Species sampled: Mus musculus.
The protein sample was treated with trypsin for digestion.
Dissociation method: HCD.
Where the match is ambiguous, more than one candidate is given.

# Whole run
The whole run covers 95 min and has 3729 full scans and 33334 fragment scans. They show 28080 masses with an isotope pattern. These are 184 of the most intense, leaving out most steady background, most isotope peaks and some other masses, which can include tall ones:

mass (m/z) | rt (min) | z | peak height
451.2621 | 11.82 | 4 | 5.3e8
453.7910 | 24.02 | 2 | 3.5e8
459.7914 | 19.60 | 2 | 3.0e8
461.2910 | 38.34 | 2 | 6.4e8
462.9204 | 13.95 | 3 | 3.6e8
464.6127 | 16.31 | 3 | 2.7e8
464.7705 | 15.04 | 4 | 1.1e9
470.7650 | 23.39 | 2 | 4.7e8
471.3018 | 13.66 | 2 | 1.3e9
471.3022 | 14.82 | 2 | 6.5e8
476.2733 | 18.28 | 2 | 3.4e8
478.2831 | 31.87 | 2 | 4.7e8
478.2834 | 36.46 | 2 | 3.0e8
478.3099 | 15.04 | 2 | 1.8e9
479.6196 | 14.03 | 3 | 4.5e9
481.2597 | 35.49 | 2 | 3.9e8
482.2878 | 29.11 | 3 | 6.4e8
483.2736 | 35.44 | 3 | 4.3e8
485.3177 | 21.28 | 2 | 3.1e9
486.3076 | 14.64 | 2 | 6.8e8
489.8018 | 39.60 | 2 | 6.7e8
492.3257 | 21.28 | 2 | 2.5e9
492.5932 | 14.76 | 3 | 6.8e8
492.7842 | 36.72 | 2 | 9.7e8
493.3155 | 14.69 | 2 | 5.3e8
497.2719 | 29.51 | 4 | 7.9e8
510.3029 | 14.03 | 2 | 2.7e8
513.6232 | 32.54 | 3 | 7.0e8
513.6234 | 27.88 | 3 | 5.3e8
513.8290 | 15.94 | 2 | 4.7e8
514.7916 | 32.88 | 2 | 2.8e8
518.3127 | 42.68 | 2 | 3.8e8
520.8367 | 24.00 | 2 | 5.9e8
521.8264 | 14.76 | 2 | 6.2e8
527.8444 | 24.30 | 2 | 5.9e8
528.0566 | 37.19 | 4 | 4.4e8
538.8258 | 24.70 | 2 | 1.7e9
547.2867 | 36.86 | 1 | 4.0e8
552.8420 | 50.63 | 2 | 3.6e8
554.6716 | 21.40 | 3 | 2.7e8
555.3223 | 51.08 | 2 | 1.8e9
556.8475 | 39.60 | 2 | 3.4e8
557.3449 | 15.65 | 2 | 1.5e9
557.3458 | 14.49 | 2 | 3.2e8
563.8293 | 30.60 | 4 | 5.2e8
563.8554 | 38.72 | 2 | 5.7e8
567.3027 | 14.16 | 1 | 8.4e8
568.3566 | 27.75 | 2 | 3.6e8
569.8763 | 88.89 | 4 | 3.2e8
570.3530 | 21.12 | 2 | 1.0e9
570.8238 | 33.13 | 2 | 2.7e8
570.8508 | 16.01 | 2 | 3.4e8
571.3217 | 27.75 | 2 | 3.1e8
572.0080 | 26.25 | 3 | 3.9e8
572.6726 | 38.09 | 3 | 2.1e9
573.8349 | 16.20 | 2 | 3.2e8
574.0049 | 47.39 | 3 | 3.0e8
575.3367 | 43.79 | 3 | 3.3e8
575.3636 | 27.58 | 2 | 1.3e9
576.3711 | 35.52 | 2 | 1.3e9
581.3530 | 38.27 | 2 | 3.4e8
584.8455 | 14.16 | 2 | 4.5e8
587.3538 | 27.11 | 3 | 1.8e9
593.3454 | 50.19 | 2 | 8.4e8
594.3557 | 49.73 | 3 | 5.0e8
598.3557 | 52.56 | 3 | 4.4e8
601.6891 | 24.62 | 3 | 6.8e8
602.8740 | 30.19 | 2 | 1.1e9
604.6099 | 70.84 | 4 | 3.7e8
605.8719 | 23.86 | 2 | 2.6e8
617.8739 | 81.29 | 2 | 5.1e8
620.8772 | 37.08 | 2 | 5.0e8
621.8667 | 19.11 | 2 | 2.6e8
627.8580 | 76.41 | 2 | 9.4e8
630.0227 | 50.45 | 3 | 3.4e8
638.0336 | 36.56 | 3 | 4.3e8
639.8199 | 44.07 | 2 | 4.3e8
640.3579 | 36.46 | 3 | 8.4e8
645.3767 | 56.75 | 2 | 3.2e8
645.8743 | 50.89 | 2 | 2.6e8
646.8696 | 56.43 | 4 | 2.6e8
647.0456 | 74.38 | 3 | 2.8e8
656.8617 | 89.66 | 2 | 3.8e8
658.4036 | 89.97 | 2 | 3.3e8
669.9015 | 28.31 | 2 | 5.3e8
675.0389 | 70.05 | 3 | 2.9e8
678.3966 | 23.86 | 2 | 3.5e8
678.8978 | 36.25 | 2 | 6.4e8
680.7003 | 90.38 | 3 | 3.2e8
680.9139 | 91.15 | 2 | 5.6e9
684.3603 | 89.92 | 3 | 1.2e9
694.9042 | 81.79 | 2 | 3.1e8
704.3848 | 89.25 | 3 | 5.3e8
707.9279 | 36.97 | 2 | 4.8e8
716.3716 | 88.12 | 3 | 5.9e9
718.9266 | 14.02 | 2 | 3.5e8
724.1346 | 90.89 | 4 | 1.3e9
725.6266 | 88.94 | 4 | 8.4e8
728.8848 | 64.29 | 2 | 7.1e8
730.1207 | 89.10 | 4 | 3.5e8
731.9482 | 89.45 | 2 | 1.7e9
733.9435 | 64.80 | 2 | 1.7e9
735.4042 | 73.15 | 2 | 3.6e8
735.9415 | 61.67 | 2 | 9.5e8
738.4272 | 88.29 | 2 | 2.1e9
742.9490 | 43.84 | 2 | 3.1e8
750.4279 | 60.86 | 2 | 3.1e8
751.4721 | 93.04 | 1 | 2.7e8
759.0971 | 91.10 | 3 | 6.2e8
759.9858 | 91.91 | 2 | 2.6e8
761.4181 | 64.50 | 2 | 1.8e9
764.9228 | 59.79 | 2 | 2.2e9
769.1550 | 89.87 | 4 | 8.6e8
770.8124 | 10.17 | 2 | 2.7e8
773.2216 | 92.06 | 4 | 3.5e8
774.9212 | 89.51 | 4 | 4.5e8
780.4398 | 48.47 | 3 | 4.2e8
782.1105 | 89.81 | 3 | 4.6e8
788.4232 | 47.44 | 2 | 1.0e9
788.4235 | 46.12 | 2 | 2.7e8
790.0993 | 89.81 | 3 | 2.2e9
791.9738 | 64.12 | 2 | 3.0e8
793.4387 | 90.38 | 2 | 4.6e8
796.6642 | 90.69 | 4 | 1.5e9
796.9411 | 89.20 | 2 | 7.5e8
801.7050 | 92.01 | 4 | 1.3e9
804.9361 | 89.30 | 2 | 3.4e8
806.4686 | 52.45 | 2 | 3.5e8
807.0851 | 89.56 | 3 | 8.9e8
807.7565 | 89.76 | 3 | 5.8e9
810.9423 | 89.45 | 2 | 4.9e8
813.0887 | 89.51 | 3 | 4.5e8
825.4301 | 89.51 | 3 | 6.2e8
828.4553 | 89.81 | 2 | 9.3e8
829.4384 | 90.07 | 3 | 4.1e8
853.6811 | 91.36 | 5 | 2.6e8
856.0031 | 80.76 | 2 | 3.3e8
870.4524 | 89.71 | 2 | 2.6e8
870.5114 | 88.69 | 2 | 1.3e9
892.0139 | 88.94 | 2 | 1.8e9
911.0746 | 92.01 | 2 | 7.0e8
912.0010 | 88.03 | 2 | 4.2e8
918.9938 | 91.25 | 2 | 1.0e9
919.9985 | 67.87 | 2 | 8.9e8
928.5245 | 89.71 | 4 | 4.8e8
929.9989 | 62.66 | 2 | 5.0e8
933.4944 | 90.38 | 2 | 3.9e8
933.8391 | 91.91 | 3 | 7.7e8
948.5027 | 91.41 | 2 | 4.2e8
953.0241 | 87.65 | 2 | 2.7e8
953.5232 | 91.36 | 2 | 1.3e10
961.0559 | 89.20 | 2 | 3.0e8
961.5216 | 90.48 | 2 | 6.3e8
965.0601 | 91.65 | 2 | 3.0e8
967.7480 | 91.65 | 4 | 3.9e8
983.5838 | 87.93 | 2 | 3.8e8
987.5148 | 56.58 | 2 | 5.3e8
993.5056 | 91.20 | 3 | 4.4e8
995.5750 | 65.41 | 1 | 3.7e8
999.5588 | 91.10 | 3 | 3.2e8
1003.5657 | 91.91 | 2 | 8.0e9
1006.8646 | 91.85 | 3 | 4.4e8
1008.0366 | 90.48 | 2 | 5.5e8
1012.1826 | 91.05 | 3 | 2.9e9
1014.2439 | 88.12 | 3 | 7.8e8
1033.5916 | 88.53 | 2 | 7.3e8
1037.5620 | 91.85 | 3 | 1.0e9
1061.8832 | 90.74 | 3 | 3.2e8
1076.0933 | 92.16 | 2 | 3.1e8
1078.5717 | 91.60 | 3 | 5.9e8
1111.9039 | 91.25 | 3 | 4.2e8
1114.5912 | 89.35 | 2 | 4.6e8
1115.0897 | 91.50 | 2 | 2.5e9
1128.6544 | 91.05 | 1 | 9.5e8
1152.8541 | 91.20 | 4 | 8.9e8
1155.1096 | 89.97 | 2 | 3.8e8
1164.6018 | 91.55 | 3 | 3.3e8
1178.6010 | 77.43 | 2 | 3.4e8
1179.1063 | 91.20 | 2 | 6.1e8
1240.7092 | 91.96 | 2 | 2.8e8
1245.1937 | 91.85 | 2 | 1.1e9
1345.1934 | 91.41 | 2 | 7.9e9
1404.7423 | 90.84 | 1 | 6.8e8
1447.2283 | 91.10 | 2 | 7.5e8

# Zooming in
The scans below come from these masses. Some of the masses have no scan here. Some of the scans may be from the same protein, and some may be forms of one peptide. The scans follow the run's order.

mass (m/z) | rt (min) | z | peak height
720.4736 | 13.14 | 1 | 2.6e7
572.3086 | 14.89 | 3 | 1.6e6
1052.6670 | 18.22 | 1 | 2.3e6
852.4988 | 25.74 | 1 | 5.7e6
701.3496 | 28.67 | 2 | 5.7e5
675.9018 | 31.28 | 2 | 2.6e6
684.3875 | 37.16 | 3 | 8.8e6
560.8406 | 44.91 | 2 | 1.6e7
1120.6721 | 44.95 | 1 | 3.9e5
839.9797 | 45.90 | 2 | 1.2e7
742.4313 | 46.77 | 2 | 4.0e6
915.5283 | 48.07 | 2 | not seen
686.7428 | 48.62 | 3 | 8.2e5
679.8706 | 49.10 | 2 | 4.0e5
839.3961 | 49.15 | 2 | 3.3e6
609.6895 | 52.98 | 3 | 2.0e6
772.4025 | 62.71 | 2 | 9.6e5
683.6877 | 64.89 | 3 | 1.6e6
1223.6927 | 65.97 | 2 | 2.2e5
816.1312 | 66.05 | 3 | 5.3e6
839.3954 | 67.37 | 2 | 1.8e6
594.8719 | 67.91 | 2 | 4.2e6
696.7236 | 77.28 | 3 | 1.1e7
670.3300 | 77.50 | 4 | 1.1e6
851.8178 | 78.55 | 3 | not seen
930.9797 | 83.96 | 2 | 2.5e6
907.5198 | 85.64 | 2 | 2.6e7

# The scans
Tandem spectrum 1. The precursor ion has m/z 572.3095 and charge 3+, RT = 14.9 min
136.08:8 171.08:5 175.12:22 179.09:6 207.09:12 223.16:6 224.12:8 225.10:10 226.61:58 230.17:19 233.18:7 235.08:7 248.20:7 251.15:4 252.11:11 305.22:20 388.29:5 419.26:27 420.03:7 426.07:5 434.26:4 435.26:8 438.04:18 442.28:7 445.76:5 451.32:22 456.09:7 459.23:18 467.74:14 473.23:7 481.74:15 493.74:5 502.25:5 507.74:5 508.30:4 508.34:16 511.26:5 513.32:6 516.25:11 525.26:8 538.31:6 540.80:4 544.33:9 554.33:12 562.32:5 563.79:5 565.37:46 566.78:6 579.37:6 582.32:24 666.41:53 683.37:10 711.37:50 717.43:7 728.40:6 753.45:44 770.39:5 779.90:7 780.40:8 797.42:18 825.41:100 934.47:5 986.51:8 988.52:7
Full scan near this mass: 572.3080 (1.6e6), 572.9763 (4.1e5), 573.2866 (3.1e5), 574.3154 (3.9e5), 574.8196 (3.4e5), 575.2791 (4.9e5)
Top hit: (tmtpro)-NYENHSTGGK(tmtpro)
Confidence: very strong
Protein: Cell surface hyaluronidase (Cemip2, Q5FWI3)
Matched peaks: immonium Y = 136.08; internal HS-H2O = 207.09; internal NH-CO = 224.12; internal HS = 225.10; internal NH = 252.11; whole tag = 305.22; b1 = 419.26; y6++ = 445.76; y1 = 451.32; b5-NH3++ = 473.23; b5++ = 481.74; y2 = 508.34; b6-H2O++ = 516.25; b6++ = 525.26; a2 = 554.33; y3 = 565.37; b7-H2O++ = 566.78; b2 = 582.32; y4 = 666.41; a3 = 683.37; b3 = 711.37; y5 = 753.45; a4 = 797.42; b4 = 825.41

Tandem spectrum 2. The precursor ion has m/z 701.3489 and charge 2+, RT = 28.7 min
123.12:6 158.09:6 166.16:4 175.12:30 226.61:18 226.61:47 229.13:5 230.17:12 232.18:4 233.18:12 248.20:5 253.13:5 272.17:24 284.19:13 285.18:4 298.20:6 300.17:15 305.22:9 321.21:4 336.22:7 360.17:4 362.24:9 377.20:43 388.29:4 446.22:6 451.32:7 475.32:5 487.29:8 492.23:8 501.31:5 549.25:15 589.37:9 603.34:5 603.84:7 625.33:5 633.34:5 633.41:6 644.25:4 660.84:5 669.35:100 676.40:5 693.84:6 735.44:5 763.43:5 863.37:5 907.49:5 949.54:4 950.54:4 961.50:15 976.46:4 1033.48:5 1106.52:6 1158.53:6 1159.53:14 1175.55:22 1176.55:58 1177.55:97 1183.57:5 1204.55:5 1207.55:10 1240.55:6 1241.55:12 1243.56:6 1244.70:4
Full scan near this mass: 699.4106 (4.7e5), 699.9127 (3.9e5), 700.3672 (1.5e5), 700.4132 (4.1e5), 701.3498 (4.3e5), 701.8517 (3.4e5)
Top hit: (tmtpro)-GLNSSM(ox)DMAR
Confidence: very strong
Protein: Ras/Rap GTPase-activating protein SynGAP (Syngap1, F6SEU4)
Matched peaks: y1-NH3 = 158.09; y1 = 175.12; y2-NH3 = 229.13; whole tag = 305.22; y3-NH3 = 360.17; b1 = 362.24; y3 = 377.20; b2 = 475.32; y4 = 492.23; b3 = 589.37; p-CH4SO++ = 669.35; b4 = 676.40; a5 = 735.44; b5 = 763.43; y8-CH4SO = 863.37; b7-CH4SO = 961.50; y9-CH4SO = 976.46

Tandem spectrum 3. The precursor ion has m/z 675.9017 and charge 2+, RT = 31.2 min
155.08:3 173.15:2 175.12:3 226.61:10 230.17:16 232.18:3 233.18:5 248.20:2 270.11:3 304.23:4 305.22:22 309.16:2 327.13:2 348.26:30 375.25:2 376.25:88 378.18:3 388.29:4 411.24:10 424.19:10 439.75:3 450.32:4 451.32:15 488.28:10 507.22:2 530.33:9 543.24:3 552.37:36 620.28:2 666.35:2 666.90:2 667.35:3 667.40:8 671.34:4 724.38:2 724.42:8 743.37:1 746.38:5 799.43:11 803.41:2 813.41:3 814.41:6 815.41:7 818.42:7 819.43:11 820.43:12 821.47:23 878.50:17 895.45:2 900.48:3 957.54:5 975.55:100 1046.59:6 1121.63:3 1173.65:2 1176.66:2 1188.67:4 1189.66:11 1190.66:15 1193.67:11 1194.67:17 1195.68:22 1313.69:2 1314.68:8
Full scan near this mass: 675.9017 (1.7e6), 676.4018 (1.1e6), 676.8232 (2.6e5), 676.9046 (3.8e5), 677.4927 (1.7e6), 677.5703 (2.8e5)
Top hit: (tmtpro)-APGPGDTK(tmtpro)
Confidence: very strong
Protein: Neurensin-1 (Nrsn1, P97799)
Matched peaks: internal PG = 155.08; internal PGD = 270.11; whole tag = 305.22; internal PGPG = 309.16; internal GPGD = 327.13; a1 = 348.26; b1 = 376.25; y5++ = 411.24; internal PGPGD = 424.19; y6++ = 439.75; y1 = 451.32; y7++ = 488.28; b3 = 530.33; y2 = 552.37; p-H2O++ = 666.90; y3 = 667.40; y4 = 724.42; b6 = 799.43; y5 = 821.47; y6 = 878.50; b7 = 900.48; y7-H2O = 957.54; y7 = 975.55

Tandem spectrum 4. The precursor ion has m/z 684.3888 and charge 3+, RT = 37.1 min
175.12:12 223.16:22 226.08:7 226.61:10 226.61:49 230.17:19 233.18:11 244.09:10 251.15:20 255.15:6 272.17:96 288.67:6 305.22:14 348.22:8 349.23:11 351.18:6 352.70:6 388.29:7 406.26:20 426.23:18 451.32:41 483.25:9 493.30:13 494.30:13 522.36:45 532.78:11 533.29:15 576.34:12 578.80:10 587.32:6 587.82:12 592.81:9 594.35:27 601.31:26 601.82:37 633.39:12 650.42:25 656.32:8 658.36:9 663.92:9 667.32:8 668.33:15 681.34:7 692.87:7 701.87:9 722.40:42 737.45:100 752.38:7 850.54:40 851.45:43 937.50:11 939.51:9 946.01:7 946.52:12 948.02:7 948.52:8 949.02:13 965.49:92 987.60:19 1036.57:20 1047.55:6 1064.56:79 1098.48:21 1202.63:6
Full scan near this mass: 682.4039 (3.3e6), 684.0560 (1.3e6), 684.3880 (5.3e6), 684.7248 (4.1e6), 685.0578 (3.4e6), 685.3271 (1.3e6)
Top hit: (tmtpro)-TSTQENVHLSQAK(tmtpro)
Confidence: very strong
Protein: Membrane-bound glycerophospholipid O-acyltransferase 2 (Mboat2, Q8R3I2)
Matched peaks: internal HL-CO = 223.16; internal EN-H2O = 226.08; internal EN = 244.09; internal HL = 251.15; whole tag = 305.22; internal NVH = 351.18; b1 = 406.26; y1 = 451.32; b2 = 493.30; y6++ = 494.30; y2 = 522.36; b3-H2O = 576.34; b3 = 594.35; b8++ = 601.31; b8++ M+1 = 601.82; y3-NH3 = 633.39; y3 = 650.42; b4 = 722.40; y4 = 737.45; y5 = 850.54; b5 = 851.45; a6 = 937.50; b6 = 965.49; y6 = 987.60; a7 = 1036.57; b7 = 1064.56

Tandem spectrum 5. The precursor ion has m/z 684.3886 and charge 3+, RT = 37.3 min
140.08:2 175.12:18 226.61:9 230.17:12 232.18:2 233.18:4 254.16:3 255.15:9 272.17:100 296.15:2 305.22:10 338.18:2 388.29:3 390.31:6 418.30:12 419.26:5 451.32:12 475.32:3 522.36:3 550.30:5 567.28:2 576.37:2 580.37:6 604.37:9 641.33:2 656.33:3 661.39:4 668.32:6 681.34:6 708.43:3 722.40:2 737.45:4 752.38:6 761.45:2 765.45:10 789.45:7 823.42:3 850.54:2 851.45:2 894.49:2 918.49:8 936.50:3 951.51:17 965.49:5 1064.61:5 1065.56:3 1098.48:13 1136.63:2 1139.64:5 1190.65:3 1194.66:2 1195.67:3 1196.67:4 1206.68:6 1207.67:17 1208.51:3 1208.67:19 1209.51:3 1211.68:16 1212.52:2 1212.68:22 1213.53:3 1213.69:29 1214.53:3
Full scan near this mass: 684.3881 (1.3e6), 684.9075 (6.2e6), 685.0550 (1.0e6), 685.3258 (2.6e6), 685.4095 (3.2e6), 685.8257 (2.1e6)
Same precursor as scan 4 and at about the same time. The peaks in common include that scan's b4, b5, b6, y1, y2, y4 and y5.
Top hit: (tmtpro)-TSTQENVHLSQAK(tmtpro)
Confidence: strong
Protein: Membrane-bound glycerophospholipid O-acyltransferase 2 (Mboat2, Q8R3I2)
Matched peaks: whole tag = 305.22; y1 = 451.32; y2 = 522.36; b4 = 722.40; y4 = 737.45; y5 = 850.54; b5 = 851.45; b6 = 965.49
Likely co-fragmented peptide: (tmtpro)-LGEGQEK(tmtpro) (2+, m/z 684.91): b2 = 475.32; y2 = 580.37; b3 = 604.37; b4 = 661.39; y3 = 708.43; y4 = 765.45; b5 = 789.45; y5 = 894.49; b6 = 918.49; y6 = 951.51

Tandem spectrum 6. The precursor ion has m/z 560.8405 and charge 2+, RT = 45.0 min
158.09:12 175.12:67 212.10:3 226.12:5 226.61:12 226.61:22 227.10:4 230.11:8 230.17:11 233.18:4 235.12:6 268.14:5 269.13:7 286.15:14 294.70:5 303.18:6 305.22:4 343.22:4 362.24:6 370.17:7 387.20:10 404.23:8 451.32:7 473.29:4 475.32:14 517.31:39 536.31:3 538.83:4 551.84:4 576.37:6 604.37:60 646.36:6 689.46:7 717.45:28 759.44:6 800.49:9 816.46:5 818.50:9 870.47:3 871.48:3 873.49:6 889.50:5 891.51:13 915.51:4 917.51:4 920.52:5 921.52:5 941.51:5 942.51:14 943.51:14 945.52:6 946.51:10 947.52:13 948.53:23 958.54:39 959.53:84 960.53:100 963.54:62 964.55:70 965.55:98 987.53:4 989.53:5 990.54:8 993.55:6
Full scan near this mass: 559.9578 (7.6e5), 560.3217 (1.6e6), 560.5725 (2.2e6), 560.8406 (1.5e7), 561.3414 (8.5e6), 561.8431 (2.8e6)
Top hit: (tmtpro)-GLELTQR
Confidence: very strong
Protein: Formin-like protein 1 (Fmnl1, Q9JL26)
Matched peaks: y1-NH3 = 158.09; y1 = 175.12; y2-NH3 = 286.15; y2 = 303.18; whole tag = 305.22; b1 = 362.24; y3-NH3 = 387.20; y3 = 404.23; b2 = 475.32; y4 = 517.31; p-H2O++ = 551.84; a3 = 576.37; b3 = 604.37; y5 = 646.36; a4 = 689.46; b4 = 717.45; y6 = 759.44; b5-H2O = 800.49; b5 = 818.50

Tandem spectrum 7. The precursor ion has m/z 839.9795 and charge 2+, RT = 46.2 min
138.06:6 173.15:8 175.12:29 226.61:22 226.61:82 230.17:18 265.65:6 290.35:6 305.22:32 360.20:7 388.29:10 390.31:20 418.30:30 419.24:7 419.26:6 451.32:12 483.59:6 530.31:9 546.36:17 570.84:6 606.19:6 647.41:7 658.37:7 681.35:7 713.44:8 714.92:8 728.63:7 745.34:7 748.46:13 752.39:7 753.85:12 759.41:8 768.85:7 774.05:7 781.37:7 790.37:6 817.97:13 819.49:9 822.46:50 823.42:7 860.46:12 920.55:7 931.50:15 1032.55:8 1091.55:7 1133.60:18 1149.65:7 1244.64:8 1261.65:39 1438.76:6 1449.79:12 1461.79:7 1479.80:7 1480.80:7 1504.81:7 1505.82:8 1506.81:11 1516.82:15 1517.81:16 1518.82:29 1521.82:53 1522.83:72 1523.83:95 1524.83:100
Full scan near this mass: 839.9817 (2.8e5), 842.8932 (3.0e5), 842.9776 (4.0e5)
Top hit: (tmtpro)-IQTTATTQAVQGR
Confidence: very strong
Protein: Neurobeachin (Nbea, Q9EPN1)
Matched peaks: y1 = 175.12; whole tag = 305.22; y3 = 360.20; a1 = 390.31; b1 = 418.30; y5 = 530.31; b2 = 546.36; b3 = 647.41; y6 = 658.37; b4 = 748.46; y7 = 759.41; b5 = 819.49; y8 = 860.46; b6 = 920.55; y9 = 931.50; y10 = 1032.55; y11 = 1133.60; b8 = 1149.65; y12-NH3 = 1244.64; y12 = 1261.65

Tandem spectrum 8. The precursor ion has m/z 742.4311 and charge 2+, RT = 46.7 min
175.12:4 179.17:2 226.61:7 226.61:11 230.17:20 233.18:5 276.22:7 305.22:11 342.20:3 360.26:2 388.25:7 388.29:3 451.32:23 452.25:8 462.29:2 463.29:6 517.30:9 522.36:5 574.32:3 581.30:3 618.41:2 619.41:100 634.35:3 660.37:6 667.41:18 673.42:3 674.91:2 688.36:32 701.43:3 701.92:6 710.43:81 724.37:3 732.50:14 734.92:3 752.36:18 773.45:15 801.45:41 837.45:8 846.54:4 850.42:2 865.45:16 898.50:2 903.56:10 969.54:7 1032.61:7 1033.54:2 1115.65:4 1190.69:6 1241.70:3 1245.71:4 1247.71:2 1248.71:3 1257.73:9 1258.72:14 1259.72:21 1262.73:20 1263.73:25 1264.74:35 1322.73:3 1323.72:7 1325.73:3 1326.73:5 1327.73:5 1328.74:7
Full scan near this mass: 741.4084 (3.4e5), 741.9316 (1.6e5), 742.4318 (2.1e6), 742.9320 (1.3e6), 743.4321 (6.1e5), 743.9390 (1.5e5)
Top hit: (tmtpro)-M(ox)EGNLPAK(tmtpro)
Confidence: very strong
Protein: G protein-activated inward rectifier potassium channel 1 (Kcnj3, P63250)
Matched peaks: whole tag = 305.22; y1 = 451.32; b1 = 452.25; b2-CH4SO = 517.30; y2 = 522.36; b3-CH4SO = 574.32; b2 = 581.30; y3 = 619.41; b4-CH4SO = 688.36; p-CH4SO++ = 710.43; a4 = 724.37; y4 = 732.50; b4 = 752.36; b5-CH4SO = 801.45; a5 = 837.45; y5 = 846.54; b5 = 865.45; b6-CH4SO = 898.50; y6 = 903.56; b7-CH4SO = 969.54; y7 = 1032.61; b7 = 1033.54

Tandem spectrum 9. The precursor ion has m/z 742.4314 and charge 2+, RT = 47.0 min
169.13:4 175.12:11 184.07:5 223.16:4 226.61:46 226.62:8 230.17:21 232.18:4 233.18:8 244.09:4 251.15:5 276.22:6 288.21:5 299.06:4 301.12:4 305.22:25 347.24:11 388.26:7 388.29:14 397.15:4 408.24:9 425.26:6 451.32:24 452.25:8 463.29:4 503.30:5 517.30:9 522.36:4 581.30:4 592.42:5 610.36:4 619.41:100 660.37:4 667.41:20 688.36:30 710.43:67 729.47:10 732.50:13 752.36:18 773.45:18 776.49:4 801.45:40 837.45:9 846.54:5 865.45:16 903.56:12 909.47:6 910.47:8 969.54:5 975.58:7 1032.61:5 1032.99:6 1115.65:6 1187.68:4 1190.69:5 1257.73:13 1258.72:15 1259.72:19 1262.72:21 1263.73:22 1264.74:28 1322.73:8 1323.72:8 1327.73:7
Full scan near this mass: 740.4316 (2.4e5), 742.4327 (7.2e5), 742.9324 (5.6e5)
Same precursor as scan 8 and at about the same time. Recurring here: that scan's b5, y1, y2, y3, y4, y5, y6 and y7.
Top hit: (tmtpro)-M(ox)EGNLPAK(tmtpro)
Confidence: very strong
Protein: G protein-activated inward rectifier potassium channel 1 (Kcnj3, P63250)
Matched peaks: internal EGN = 301.12; whole tag = 305.22; y1 = 451.32; b1 = 452.25; b2-CH4SO = 517.30; y2 = 522.36; b2 = 581.30; y3 = 619.41; b4-CH4SO = 688.36; p-CH4SO++ = 710.43; y4 = 732.50; b4 = 752.36; b5-CH4SO = 801.45; a5 = 837.45; y5 = 846.54; b5 = 865.45; y6 = 903.56; b7-CH4SO = 969.54; y7 = 1032.61

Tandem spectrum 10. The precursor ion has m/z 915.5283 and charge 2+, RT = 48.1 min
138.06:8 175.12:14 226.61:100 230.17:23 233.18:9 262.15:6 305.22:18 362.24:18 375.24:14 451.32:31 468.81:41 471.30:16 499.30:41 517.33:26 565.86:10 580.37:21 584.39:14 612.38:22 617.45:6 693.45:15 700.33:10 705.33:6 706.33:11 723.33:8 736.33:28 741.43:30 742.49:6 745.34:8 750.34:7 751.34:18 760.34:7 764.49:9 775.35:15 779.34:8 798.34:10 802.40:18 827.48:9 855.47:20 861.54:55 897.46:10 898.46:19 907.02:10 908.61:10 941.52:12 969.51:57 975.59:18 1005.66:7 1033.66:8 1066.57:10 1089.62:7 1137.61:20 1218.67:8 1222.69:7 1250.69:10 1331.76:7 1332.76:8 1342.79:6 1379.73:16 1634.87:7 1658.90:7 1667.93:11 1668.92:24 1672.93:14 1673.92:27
Top hit: (tmtpro)-GHLENNPALEK(tmtpro)
Confidence: very strong
Protein: Large ribosomal subunit protein uL10 (Rplp0, P14869)
Matched peaks: whole tag = 305.22; b1 = 362.24; y1 = 451.32; a2 = 471.30; b2 = 499.30; y2 = 580.37; a3 = 584.39; b3 = 612.38; y3 = 693.45; b4 = 741.43; y4 = 764.49; a5 = 827.48; b5 = 855.47; y5 = 861.54; p-NH3++ = 907.02; a6 = 941.52; b6 = 969.51; y6 = 975.59; b7 = 1066.57; y7 = 1089.62; b8 = 1137.61; y8 = 1218.67; a9 = 1222.69; b9 = 1250.69; y9 = 1331.76; y9 M+1 = 1332.76; b10 = 1379.73

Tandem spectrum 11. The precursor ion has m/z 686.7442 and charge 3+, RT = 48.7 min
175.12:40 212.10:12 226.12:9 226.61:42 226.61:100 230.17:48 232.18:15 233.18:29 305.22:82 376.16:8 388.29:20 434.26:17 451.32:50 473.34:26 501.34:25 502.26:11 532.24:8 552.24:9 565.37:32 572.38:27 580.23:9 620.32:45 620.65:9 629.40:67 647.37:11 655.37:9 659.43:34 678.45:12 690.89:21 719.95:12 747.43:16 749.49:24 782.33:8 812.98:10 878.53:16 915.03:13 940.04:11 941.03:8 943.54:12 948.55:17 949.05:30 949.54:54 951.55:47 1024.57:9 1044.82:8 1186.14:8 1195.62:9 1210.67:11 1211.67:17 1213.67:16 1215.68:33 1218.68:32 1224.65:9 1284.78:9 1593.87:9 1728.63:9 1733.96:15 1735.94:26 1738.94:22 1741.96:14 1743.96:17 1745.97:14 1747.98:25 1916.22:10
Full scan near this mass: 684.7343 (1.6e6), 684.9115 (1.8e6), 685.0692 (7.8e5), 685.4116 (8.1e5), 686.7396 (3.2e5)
Top hit: (tmtpro)-EADQK(tmtpro)EALNK(tmtpro)
Confidence: very strong
Protein: Formin-binding protein 1-like (Fnbp1l, Q8K012)
Matched peaks: whole tag = 305.22; b1 = 434.26; y1 = 451.32; y2 = 565.37; b3 = 620.32; b6++ = 655.37; y3 = 678.45; b7++ = 690.89; y7++ = 719.95; b8++ = 747.43; y4 = 749.49; y9++ = 812.98; y5 = 878.53

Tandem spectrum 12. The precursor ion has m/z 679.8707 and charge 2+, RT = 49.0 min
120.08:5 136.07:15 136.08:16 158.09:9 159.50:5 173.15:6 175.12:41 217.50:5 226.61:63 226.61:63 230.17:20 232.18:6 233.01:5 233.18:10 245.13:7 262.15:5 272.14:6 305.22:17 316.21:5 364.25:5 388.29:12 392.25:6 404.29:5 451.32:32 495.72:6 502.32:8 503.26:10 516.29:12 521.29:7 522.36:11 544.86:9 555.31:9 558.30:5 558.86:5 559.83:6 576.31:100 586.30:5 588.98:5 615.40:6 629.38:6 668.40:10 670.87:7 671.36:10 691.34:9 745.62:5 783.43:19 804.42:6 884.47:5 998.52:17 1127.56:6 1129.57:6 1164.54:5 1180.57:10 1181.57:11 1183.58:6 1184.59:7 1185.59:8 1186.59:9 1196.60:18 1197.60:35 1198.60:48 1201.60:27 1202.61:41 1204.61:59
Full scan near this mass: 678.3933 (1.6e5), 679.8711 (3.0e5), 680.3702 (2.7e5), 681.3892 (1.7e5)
Top hit: (tmtpro)-SYLDTGGVSR
Confidence: very strong
Protein: Formin-like protein 1 (Fmnl1, Q9JL26)
Matched peaks: immonium Y = 136.08; y1-NH3 = 158.09; y1 = 175.12; y2-NH3 = 245.13; y2 = 262.15; whole tag = 305.22; a1 = 364.25; b1 = 392.25; b2 = 555.31; y6-H2O = 558.30; y6 = 576.31; b3 = 668.40; p-H2O++ = 670.87; p-H2O++ M+1 = 671.36; y7 = 691.34; b4 = 783.43; y8 = 804.42; b5 = 884.47; b7 = 998.52

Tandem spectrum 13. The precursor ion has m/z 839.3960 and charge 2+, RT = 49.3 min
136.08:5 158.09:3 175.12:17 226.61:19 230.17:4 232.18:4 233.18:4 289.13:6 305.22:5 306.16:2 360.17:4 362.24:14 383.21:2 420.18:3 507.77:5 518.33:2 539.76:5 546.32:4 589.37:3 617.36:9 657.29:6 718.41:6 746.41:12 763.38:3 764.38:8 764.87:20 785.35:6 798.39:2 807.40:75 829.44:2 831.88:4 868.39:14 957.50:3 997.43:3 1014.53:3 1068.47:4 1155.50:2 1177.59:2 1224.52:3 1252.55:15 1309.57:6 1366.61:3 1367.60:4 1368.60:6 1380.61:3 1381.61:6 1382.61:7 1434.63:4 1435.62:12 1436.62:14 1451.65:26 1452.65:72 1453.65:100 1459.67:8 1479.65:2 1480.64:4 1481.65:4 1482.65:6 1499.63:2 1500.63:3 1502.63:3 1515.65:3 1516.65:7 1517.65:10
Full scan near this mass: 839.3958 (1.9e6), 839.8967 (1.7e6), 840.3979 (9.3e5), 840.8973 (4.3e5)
Top hit: (tmtpro)-GPSAEM(ox)QGYMMR
Confidence: strong
Protein: Ras/Rap GTPase-activating protein SynGAP (Syngap1, F6SEU4)
Matched peaks: immonium Y = 136.08; y1-NH3 = 158.09; y1 = 175.12; y2-NH3 = 289.13; whole tag = 305.22; y2 = 306.16; b1 = 362.24; y3-NH3 = 420.18; a3 = 518.33; b3 = 546.32; a4 = 589.37; b4 = 617.36; y5 = 657.29; a5 = 718.41; b5 = 746.41; y6 = 785.35; p-CH4SO++ = 807.40; b6-CH4SO = 829.44; y7-CH4SO = 868.39; b7-CH4SO = 957.50; y8-CH4SO = 997.43; b8-CH4SO = 1014.53; y9-CH4SO = 1068.47; y10-CH4SO = 1155.50; b9-CH4SO = 1177.59; y11-CH4SO = 1252.55

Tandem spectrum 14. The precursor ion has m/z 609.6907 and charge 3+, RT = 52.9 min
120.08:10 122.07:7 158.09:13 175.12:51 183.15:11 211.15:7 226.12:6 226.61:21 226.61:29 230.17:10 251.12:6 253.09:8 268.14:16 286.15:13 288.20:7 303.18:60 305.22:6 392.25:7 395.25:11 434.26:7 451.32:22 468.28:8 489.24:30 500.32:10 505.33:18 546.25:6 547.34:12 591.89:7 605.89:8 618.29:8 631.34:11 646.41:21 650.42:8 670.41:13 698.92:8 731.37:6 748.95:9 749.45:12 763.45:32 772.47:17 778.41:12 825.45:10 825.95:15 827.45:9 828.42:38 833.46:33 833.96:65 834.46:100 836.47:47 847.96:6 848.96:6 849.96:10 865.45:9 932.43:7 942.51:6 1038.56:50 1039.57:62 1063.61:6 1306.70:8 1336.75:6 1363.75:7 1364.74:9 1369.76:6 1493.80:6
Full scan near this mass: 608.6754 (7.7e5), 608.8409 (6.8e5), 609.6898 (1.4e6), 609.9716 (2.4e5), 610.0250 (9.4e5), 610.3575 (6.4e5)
Top hit: (tmtpro)-SIQRPLPLEGEQR
Confidence: very strong
Protein: NEDD4-binding protein 2-like 2 (N4bp2l2, Q8JZS6)
Matched peaks: y1-NH3 = 158.09; y1 = 175.12; y2-NH3 = 286.15; y2 = 303.18; whole tag = 305.22; b1 = 392.25; b4++ = 395.25; y4 = 489.24; b6++ = 500.32; b2 = 505.33; y5 = 618.29; y6 = 731.37; b4-NH3 = 772.47; y7 = 828.42; y9 = 1038.56; y9 M+1 = 1039.57

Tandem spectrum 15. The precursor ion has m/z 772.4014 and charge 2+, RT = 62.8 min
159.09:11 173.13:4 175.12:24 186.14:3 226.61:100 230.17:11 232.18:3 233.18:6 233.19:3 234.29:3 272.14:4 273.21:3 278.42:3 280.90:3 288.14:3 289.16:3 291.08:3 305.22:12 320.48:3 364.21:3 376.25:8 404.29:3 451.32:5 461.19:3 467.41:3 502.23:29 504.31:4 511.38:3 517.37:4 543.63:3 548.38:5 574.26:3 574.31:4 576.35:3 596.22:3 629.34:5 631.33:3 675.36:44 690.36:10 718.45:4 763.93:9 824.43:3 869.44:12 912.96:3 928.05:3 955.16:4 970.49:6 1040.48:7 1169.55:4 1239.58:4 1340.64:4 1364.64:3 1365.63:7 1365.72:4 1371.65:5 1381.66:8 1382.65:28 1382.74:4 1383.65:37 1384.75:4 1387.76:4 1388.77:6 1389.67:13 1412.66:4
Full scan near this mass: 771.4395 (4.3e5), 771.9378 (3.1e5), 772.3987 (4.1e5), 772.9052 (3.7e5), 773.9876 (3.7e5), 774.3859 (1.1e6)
Top hit: (tmtpro)-AQSYDTWVNR
Confidence: very strong
Protein: Lysine-specific demethylase 5A (Kdm5a, Q3UXZ9)
Matched peaks: immonium W = 159.09; y1 = 175.12; y2-NH3 = 272.14; y2 = 289.16; whole tag = 305.22; b1 = 376.25; b2 = 504.31; y4 = 574.31; y5 = 675.36; b5 = 869.44; b6 = 970.49; y8 = 1040.48

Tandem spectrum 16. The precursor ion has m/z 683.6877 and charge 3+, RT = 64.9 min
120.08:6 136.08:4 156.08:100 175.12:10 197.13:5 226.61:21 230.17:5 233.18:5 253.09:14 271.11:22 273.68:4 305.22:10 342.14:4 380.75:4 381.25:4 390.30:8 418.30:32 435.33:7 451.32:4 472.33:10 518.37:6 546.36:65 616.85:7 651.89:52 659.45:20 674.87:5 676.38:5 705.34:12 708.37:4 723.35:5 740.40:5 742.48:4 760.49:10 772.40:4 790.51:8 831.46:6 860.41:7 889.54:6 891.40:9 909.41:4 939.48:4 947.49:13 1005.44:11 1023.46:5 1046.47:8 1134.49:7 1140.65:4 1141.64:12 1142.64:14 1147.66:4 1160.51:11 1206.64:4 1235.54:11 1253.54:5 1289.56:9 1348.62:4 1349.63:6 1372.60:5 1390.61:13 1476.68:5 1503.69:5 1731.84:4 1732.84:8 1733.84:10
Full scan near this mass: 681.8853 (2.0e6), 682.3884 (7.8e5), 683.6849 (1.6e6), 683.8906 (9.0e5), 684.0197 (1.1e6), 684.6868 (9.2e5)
Top hit: (tmtpro)-LQITENGEFRNTADH
Confidence: very strong
Protein: Ras/Rap GTPase-activating protein SynGAP (Syngap1, F6SEU4)
Matched peaks: immonium F = 120.08; y1 = 156.08; y2-H2O = 253.09; y2 = 271.11; whole tag = 305.22; y3 = 342.14; a1 = 390.30; b1 = 418.30; a2 = 518.37; b2 = 546.36; b3 = 659.45; b4-H2O = 742.48; b4 = 760.49; y7 = 860.41; b5 = 889.54; b14++ = 947.49; y9 = 1046.47; y10 = 1160.51; y11 = 1289.56; y12-H2O = 1372.60; y12 = 1390.61; y13 = 1503.69

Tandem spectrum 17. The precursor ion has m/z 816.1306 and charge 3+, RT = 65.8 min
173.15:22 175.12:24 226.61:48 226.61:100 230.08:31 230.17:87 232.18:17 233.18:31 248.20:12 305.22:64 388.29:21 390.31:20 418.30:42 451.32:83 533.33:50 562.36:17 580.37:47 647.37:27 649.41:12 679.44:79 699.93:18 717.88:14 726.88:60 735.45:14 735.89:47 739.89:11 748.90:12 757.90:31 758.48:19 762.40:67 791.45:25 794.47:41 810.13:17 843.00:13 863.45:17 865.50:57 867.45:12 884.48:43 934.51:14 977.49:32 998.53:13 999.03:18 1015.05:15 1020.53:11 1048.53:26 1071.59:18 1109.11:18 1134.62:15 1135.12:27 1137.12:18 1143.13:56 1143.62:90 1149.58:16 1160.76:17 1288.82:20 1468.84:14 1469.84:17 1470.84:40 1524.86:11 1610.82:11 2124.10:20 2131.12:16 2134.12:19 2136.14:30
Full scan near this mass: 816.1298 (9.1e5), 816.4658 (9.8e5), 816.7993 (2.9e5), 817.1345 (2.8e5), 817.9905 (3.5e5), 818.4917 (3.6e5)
Top hit: (tmtpro)-LDNDTNATK(tmtpro)ADVEK(tmtpro)
Confidence: very strong
Protein: Formin-binding protein 1-like (Fnbp1l, Q8K012)
Matched peaks: internal DN = 230.08; whole tag = 305.22; a1 = 390.31; b1 = 418.30; y1 = 451.32; b2 = 533.33; y2-H2O = 562.36; y2 = 580.37; b3 = 647.37; y6++ = 649.41; y3 = 679.44; y7++ = 699.93; y8++ = 735.45; b4 = 762.40; b9++ = 791.45; y4 = 794.47; p-H2O+++ = 810.13; y10++ = 843.00; b5 = 863.45; y5 = 865.50; b11++ = 884.48; b6 = 977.49; b13++ = 998.53; b13++ M+1 = 999.03; y13++ = 1015.05; a7 = 1020.53; b7 = 1048.53; b8 = 1149.58

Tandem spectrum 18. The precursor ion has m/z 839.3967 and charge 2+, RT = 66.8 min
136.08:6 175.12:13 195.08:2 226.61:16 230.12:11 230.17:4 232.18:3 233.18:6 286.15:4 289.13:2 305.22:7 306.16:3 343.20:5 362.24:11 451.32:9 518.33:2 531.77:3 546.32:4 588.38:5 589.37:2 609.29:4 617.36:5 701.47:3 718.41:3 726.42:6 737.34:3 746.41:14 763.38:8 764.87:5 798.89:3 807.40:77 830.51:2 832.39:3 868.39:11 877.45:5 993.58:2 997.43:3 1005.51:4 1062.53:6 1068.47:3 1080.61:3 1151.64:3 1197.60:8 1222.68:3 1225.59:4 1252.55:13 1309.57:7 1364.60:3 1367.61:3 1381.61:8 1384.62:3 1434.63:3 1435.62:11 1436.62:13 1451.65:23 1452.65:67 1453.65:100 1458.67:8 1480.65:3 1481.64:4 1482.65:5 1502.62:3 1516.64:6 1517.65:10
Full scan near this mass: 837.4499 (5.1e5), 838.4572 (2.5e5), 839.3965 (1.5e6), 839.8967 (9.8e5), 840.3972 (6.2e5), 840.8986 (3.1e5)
The same precursor as scan 13, but 18 min later. A modification may sit on another residue here, which would move the fragments between the two sites. Recurring here: that scan's b1, b3, b4, b5, y1 and y2.
Top hit: (tmtpro)-GPSAEMQGYM(ox)MR
Confidence: strong
Protein: Ras/Rap GTPase-activating protein SynGAP (Syngap1, F6SEU4)
Matched peaks: immonium Y = 136.08; y1 = 175.12; y2-NH3 = 289.13; whole tag = 305.22; y2 = 306.16; b1 = 362.24; a3 = 518.33; b3 = 546.32; a4 = 589.37; y5-CH4SO = 609.29; b4 = 617.36; a5 = 718.41; y6-CH4SO = 737.34; b5 = 746.41; p-CH4SO++ = 807.40; y7-CH4SO = 868.39; b6 = 877.45; y8-CH4SO = 997.43; b7 = 1005.51; b8 = 1062.53; y9-CH4SO = 1068.47; a9 = 1197.60; b9 = 1225.59; y11-CH4SO = 1252.55

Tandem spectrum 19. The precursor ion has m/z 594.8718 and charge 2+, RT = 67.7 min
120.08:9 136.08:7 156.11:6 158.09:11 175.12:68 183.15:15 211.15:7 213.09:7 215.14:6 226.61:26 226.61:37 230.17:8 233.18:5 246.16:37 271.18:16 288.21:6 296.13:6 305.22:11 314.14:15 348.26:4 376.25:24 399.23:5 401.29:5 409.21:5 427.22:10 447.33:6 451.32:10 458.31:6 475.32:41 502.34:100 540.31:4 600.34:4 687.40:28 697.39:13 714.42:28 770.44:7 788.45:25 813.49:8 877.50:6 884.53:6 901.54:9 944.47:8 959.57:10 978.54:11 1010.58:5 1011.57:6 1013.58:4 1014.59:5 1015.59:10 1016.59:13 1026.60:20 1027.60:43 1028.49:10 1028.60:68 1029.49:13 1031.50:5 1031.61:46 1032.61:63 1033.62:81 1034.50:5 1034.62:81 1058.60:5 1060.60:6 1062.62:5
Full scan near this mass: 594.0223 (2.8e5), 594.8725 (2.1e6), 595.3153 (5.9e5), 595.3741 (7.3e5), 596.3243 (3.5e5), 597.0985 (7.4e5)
Top hit: (tmtpro)-AVPDTIIR
Confidence: very strong
Protein: Low-density lipoprotein receptor-related protein 11 (Lrp11, Q8CB67)
Matched peaks: y1-NH3 = 158.09; y1 = 175.12; y2-NH3 = 271.18; y2 = 288.21; internal PDT-H2O = 296.13; whole tag = 305.22; internal PDT = 314.14; a1 = 348.26; b1 = 376.25; y3 = 401.29; internal PDTI = 427.22; a2 = 447.33; b2 = 475.32; y4 = 502.34; internal PDTII = 540.31; y5-NH3 = 600.34; b4 = 687.40; y6-NH3 = 697.39; y6 = 714.42; b5-H2O = 770.44; b5 = 788.45; y7 = 813.49; b6 = 901.54

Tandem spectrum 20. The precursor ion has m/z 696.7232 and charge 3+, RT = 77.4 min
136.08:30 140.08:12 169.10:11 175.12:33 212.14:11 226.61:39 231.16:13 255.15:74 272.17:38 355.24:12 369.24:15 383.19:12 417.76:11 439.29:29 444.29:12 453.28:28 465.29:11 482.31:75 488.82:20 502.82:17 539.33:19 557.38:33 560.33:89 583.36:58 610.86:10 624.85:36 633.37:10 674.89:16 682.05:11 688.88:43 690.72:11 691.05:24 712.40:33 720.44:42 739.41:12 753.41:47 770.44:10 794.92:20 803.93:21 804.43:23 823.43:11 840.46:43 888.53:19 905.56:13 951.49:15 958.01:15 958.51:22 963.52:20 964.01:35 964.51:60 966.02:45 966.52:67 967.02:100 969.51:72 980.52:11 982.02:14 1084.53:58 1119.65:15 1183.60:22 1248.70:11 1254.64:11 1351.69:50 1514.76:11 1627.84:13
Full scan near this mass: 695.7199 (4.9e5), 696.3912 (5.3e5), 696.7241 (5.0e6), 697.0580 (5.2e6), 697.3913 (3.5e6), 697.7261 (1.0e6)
Top hit: (tmtpro)-RLYPAVDEQETPLPR
Confidence: very strong
Protein: Ran-binding protein 9 (Ranbp9, P69566)
Matched peaks: immonium Y = 136.08; internal PA = 169.10; y1 = 175.12; b1++ = 231.16; y2-NH3 = 255.15; y2 = 272.17; b3++ = 369.24; internal PAVD = 383.19; b4++ = 417.76; b5++ = 453.28; y4-NH3 = 465.29; y4 = 482.31; b6++ = 502.82; b2-NH3 = 557.38; b7++ = 560.33; y5 = 583.36; b8++ = 624.85; b9++ = 688.88; p-H2O+++ = 690.72; p-NH3+++ = 691.05; y6 = 712.40; b3-NH3 = 720.44; b10++ = 753.41; b11-H2O++ = 794.92; b11++ = 803.93; b11++ M+1 = 804.43; y7-NH3 = 823.43; y7 = 840.46; b5-NH3 = 888.53; b5 = 905.56; y8-H2O = 951.49; y8 = 969.51; y9 = 1084.53; b7 = 1119.65; y10 = 1183.60; b8 = 1248.70; y11 = 1254.64; y12 = 1351.69; y13 = 1514.76; y14 = 1627.84

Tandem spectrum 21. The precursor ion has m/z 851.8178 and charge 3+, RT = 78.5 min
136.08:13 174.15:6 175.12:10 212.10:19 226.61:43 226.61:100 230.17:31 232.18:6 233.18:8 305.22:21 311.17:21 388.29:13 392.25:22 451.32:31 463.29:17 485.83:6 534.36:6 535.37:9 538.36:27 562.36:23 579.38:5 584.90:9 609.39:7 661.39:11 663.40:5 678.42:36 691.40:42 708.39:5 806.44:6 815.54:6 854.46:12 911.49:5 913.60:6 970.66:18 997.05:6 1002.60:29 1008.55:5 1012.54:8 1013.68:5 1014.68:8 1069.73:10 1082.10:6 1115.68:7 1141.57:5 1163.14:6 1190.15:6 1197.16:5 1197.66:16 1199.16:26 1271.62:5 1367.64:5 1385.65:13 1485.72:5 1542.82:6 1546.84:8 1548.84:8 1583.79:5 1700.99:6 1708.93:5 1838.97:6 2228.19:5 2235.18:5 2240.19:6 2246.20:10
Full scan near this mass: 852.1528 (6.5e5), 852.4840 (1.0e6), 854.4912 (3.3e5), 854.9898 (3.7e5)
Top hit: (tmtpro)-SAVEYGTEEDVVK(tmtpro)SK(tmtpro)
Confidence: very strong
Protein: Neurobeachin (Nbea, Q9EPN1)
Matched peaks: immonium Y = 136.08; whole tag = 305.22; b1 = 392.25; y1 = 451.32; b2 = 463.29; y3++ = 485.83; a3 = 534.36; y4++ = 535.37; y2 = 538.36; b3 = 562.36; y5++ = 584.90; a4 = 663.40; b4 = 691.40; b5 = 854.46; b6 = 911.49; y3 = 970.66; b13++ = 1008.55; b7 = 1012.54; y4 = 1069.73; b8 = 1141.57; b10-H2O = 1367.64; b10 = 1385.65; b12 = 1583.79

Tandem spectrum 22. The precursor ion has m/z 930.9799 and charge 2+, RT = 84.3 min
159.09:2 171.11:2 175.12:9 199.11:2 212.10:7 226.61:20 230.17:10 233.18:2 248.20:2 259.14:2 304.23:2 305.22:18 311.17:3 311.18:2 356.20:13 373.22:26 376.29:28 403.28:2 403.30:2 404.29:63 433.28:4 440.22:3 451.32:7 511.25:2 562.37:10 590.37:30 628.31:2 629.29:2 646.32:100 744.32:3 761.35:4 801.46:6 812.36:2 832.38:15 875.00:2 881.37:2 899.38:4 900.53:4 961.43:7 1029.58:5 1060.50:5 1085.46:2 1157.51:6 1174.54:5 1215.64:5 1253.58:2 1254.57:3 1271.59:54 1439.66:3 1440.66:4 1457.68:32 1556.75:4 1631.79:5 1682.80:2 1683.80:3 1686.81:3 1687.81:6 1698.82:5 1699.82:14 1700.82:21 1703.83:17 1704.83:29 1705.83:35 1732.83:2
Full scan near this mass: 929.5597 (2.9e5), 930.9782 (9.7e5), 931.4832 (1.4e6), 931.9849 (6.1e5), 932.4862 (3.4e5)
Top hit: (tmtpro)-VWPNVEADGSEPTR
Confidence: very strong
Protein: Phosphatidylinositol 3-kinase catalytic subunit type 3 (Pik3c3, Q6PF93)
Matched peaks: immonium W = 159.09; internal PT-CO = 171.11; y1 = 175.12; internal PT = 199.11; internal PN = 212.10; y2-NH3 = 259.14; whole tag = 305.22; internal PNV = 311.17; y3-NH3 = 356.20; y3 = 373.22; a1 = 376.29; b1 = 404.29; internal PNVE = 440.22; internal PNVEA = 511.25; a2 = 562.37; b2 = 590.37; y6-H2O = 628.31; y6-NH3 = 629.29; y6 = 646.32; y7-NH3 = 744.32; y7 = 761.35; b4 = 801.46; y8 = 832.38; b5 = 900.53; y9 = 961.43; b6 = 1029.58; y10 = 1060.50; y11-NH3 = 1157.51; y11 = 1174.54; b8 = 1215.64; y12-H2O = 1253.58; y12-NH3 = 1254.57; y12 = 1271.59; y13-H2O = 1439.66; y13-NH3 = 1440.66; y13 = 1457.68

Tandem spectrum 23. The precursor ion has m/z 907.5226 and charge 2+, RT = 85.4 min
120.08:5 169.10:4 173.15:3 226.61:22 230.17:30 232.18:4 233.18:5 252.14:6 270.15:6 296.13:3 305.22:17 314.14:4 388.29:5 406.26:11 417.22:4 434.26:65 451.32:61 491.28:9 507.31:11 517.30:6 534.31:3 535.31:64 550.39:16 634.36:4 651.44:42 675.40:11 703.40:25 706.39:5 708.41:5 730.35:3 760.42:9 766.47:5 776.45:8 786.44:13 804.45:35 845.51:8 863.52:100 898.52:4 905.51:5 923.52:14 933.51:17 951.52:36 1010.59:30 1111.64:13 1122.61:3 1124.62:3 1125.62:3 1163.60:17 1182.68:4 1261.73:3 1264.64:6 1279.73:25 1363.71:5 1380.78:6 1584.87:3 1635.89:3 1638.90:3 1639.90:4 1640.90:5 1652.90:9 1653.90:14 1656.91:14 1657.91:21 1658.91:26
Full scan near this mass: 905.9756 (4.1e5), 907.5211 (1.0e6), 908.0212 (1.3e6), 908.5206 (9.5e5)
Top hit: (tmtpro)-ETPATFPDTVK(tmtpro)
Confidence: very strong
Protein: Neurobeachin (Nbea, Q9EPN1)
Matched peaks: immonium F = 120.08; internal PA = 169.10; internal TPA-H2O = 252.14; internal TPA = 270.15; internal PDT-H2O = 296.13; whole tag = 305.22; internal PDT = 314.14; a1 = 406.26; internal PATF = 417.22; b1 = 434.26; y1 = 451.32; a2 = 507.31; b2-H2O = 517.30; b2 = 535.31; y2 = 550.39; y3 = 651.44; a4 = 675.40; b4 = 703.40; y4 = 766.47; a5 = 776.45; b5-H2O = 786.44; b5 = 804.45; y5-H2O = 845.51; y5 = 863.52; p-H2O++ = 898.52; a6 = 923.52; b6-H2O = 933.51; b6 = 951.52; y6 = 1010.59; y7 = 1111.64; b8 = 1163.60; y8 = 1182.68; y9-H2O = 1261.73; b9 = 1264.64; y9 = 1279.73; b10 = 1363.71; y10 = 1380.78

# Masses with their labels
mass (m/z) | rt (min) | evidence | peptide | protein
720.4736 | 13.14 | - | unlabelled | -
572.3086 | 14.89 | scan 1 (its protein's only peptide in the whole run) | (tmtpro)-NYENHSTGGK(tmtpro) | Cemip2 (rests on one peptide)
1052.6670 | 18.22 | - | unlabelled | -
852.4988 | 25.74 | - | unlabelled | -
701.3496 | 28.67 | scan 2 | (tmtpro)-GLNSSM(ox)DMAR | Syngap1
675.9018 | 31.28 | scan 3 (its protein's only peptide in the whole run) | (tmtpro)-APGPGDTK(tmtpro) | Nrsn1 (rests on one peptide)
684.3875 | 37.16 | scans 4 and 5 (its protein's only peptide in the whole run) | (tmtpro)-TSTQENVHLSQAK(tmtpro) | Mboat2 (rests on one peptide)
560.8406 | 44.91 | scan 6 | (tmtpro)-GLELTQR | Fmnl1
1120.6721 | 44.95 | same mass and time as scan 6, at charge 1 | (tmtpro)-GLELTQR | Fmnl1
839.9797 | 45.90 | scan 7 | (tmtpro)-IQTTATTQAVQGR | Nbea
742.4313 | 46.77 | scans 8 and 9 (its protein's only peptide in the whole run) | (tmtpro)-M(ox)EGNLPAK(tmtpro) | Kcnj3 (rests on one peptide)
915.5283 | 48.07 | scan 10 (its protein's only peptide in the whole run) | (tmtpro)-GHLENNPALEK(tmtpro) | Rplp0 (rests on one peptide)
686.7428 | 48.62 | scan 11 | (tmtpro)-EADQK(tmtpro)EALNK(tmtpro) | Fnbp1l
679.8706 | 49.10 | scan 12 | (tmtpro)-SYLDTGGVSR | Fmnl1
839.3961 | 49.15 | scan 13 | (tmtpro)-GPSAEM(ox)QGYMMR | Syngap1
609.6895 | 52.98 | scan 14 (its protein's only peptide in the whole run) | (tmtpro)-SIQRPLPLEGEQR | N4bp2l2 (rests on one peptide)
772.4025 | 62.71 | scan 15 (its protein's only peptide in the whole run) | (tmtpro)-AQSYDTWVNR | Kdm5a (rests on one peptide)
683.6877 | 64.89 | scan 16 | (tmtpro)-LQITENGEFRNTADH | Syngap1
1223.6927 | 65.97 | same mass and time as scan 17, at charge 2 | (tmtpro)-LDNDTNATK(tmtpro)ADVEK(tmtpro) | Fnbp1l
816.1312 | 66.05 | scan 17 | (tmtpro)-LDNDTNATK(tmtpro)ADVEK(tmtpro) | Fnbp1l
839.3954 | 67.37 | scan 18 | (tmtpro)-GPSAEMQGYM(ox)MR | Syngap1
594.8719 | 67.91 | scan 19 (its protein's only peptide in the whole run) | (tmtpro)-AVPDTIIR | Lrp11 (rests on one peptide)
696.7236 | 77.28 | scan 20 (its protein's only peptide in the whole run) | (tmtpro)-RLYPAVDEQETPLPR | Ranbp9 (rests on one peptide)
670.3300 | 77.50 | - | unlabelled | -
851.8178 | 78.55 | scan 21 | (tmtpro)-SAVEYGTEEDVVK(tmtpro)SK(tmtpro) | Nbea
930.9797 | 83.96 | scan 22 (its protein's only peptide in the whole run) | (tmtpro)-VWPNVEADGSEPTR | Pik3c3 (rests on one peptide)
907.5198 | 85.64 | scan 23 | (tmtpro)-ETPATFPDTVK(tmtpro) | Nbea

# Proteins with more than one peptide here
- Scans 2, 13, 16 and 18: 3 peptides of Ras/Rap GTPase-activating protein SynGAP (Syngap1, F6SEU4). These scans cover residues 750-761, 776-785 and 1326-1340 of its 1340 residues.
- Scans 6 and 12: 2 peptides of Formin-like protein 1 (Fmnl1, Q9JL26). These scans cover residues 89-98 and 920-926 of its 1094 residues.
- Scans 7, 21 and 23: 3 peptides of Neurobeachin (Nbea, Q9EPN1). These scans cover residues 1270-1282, 1633-1643 and 2087-2101 of its 2936 residues.
- Scans 11 and 17: 2 peptides of Formin-binding protein 1-like (Fnbp1l, Q8K012). These scans cover residues 157-170 and 421-430 of its 605 residues.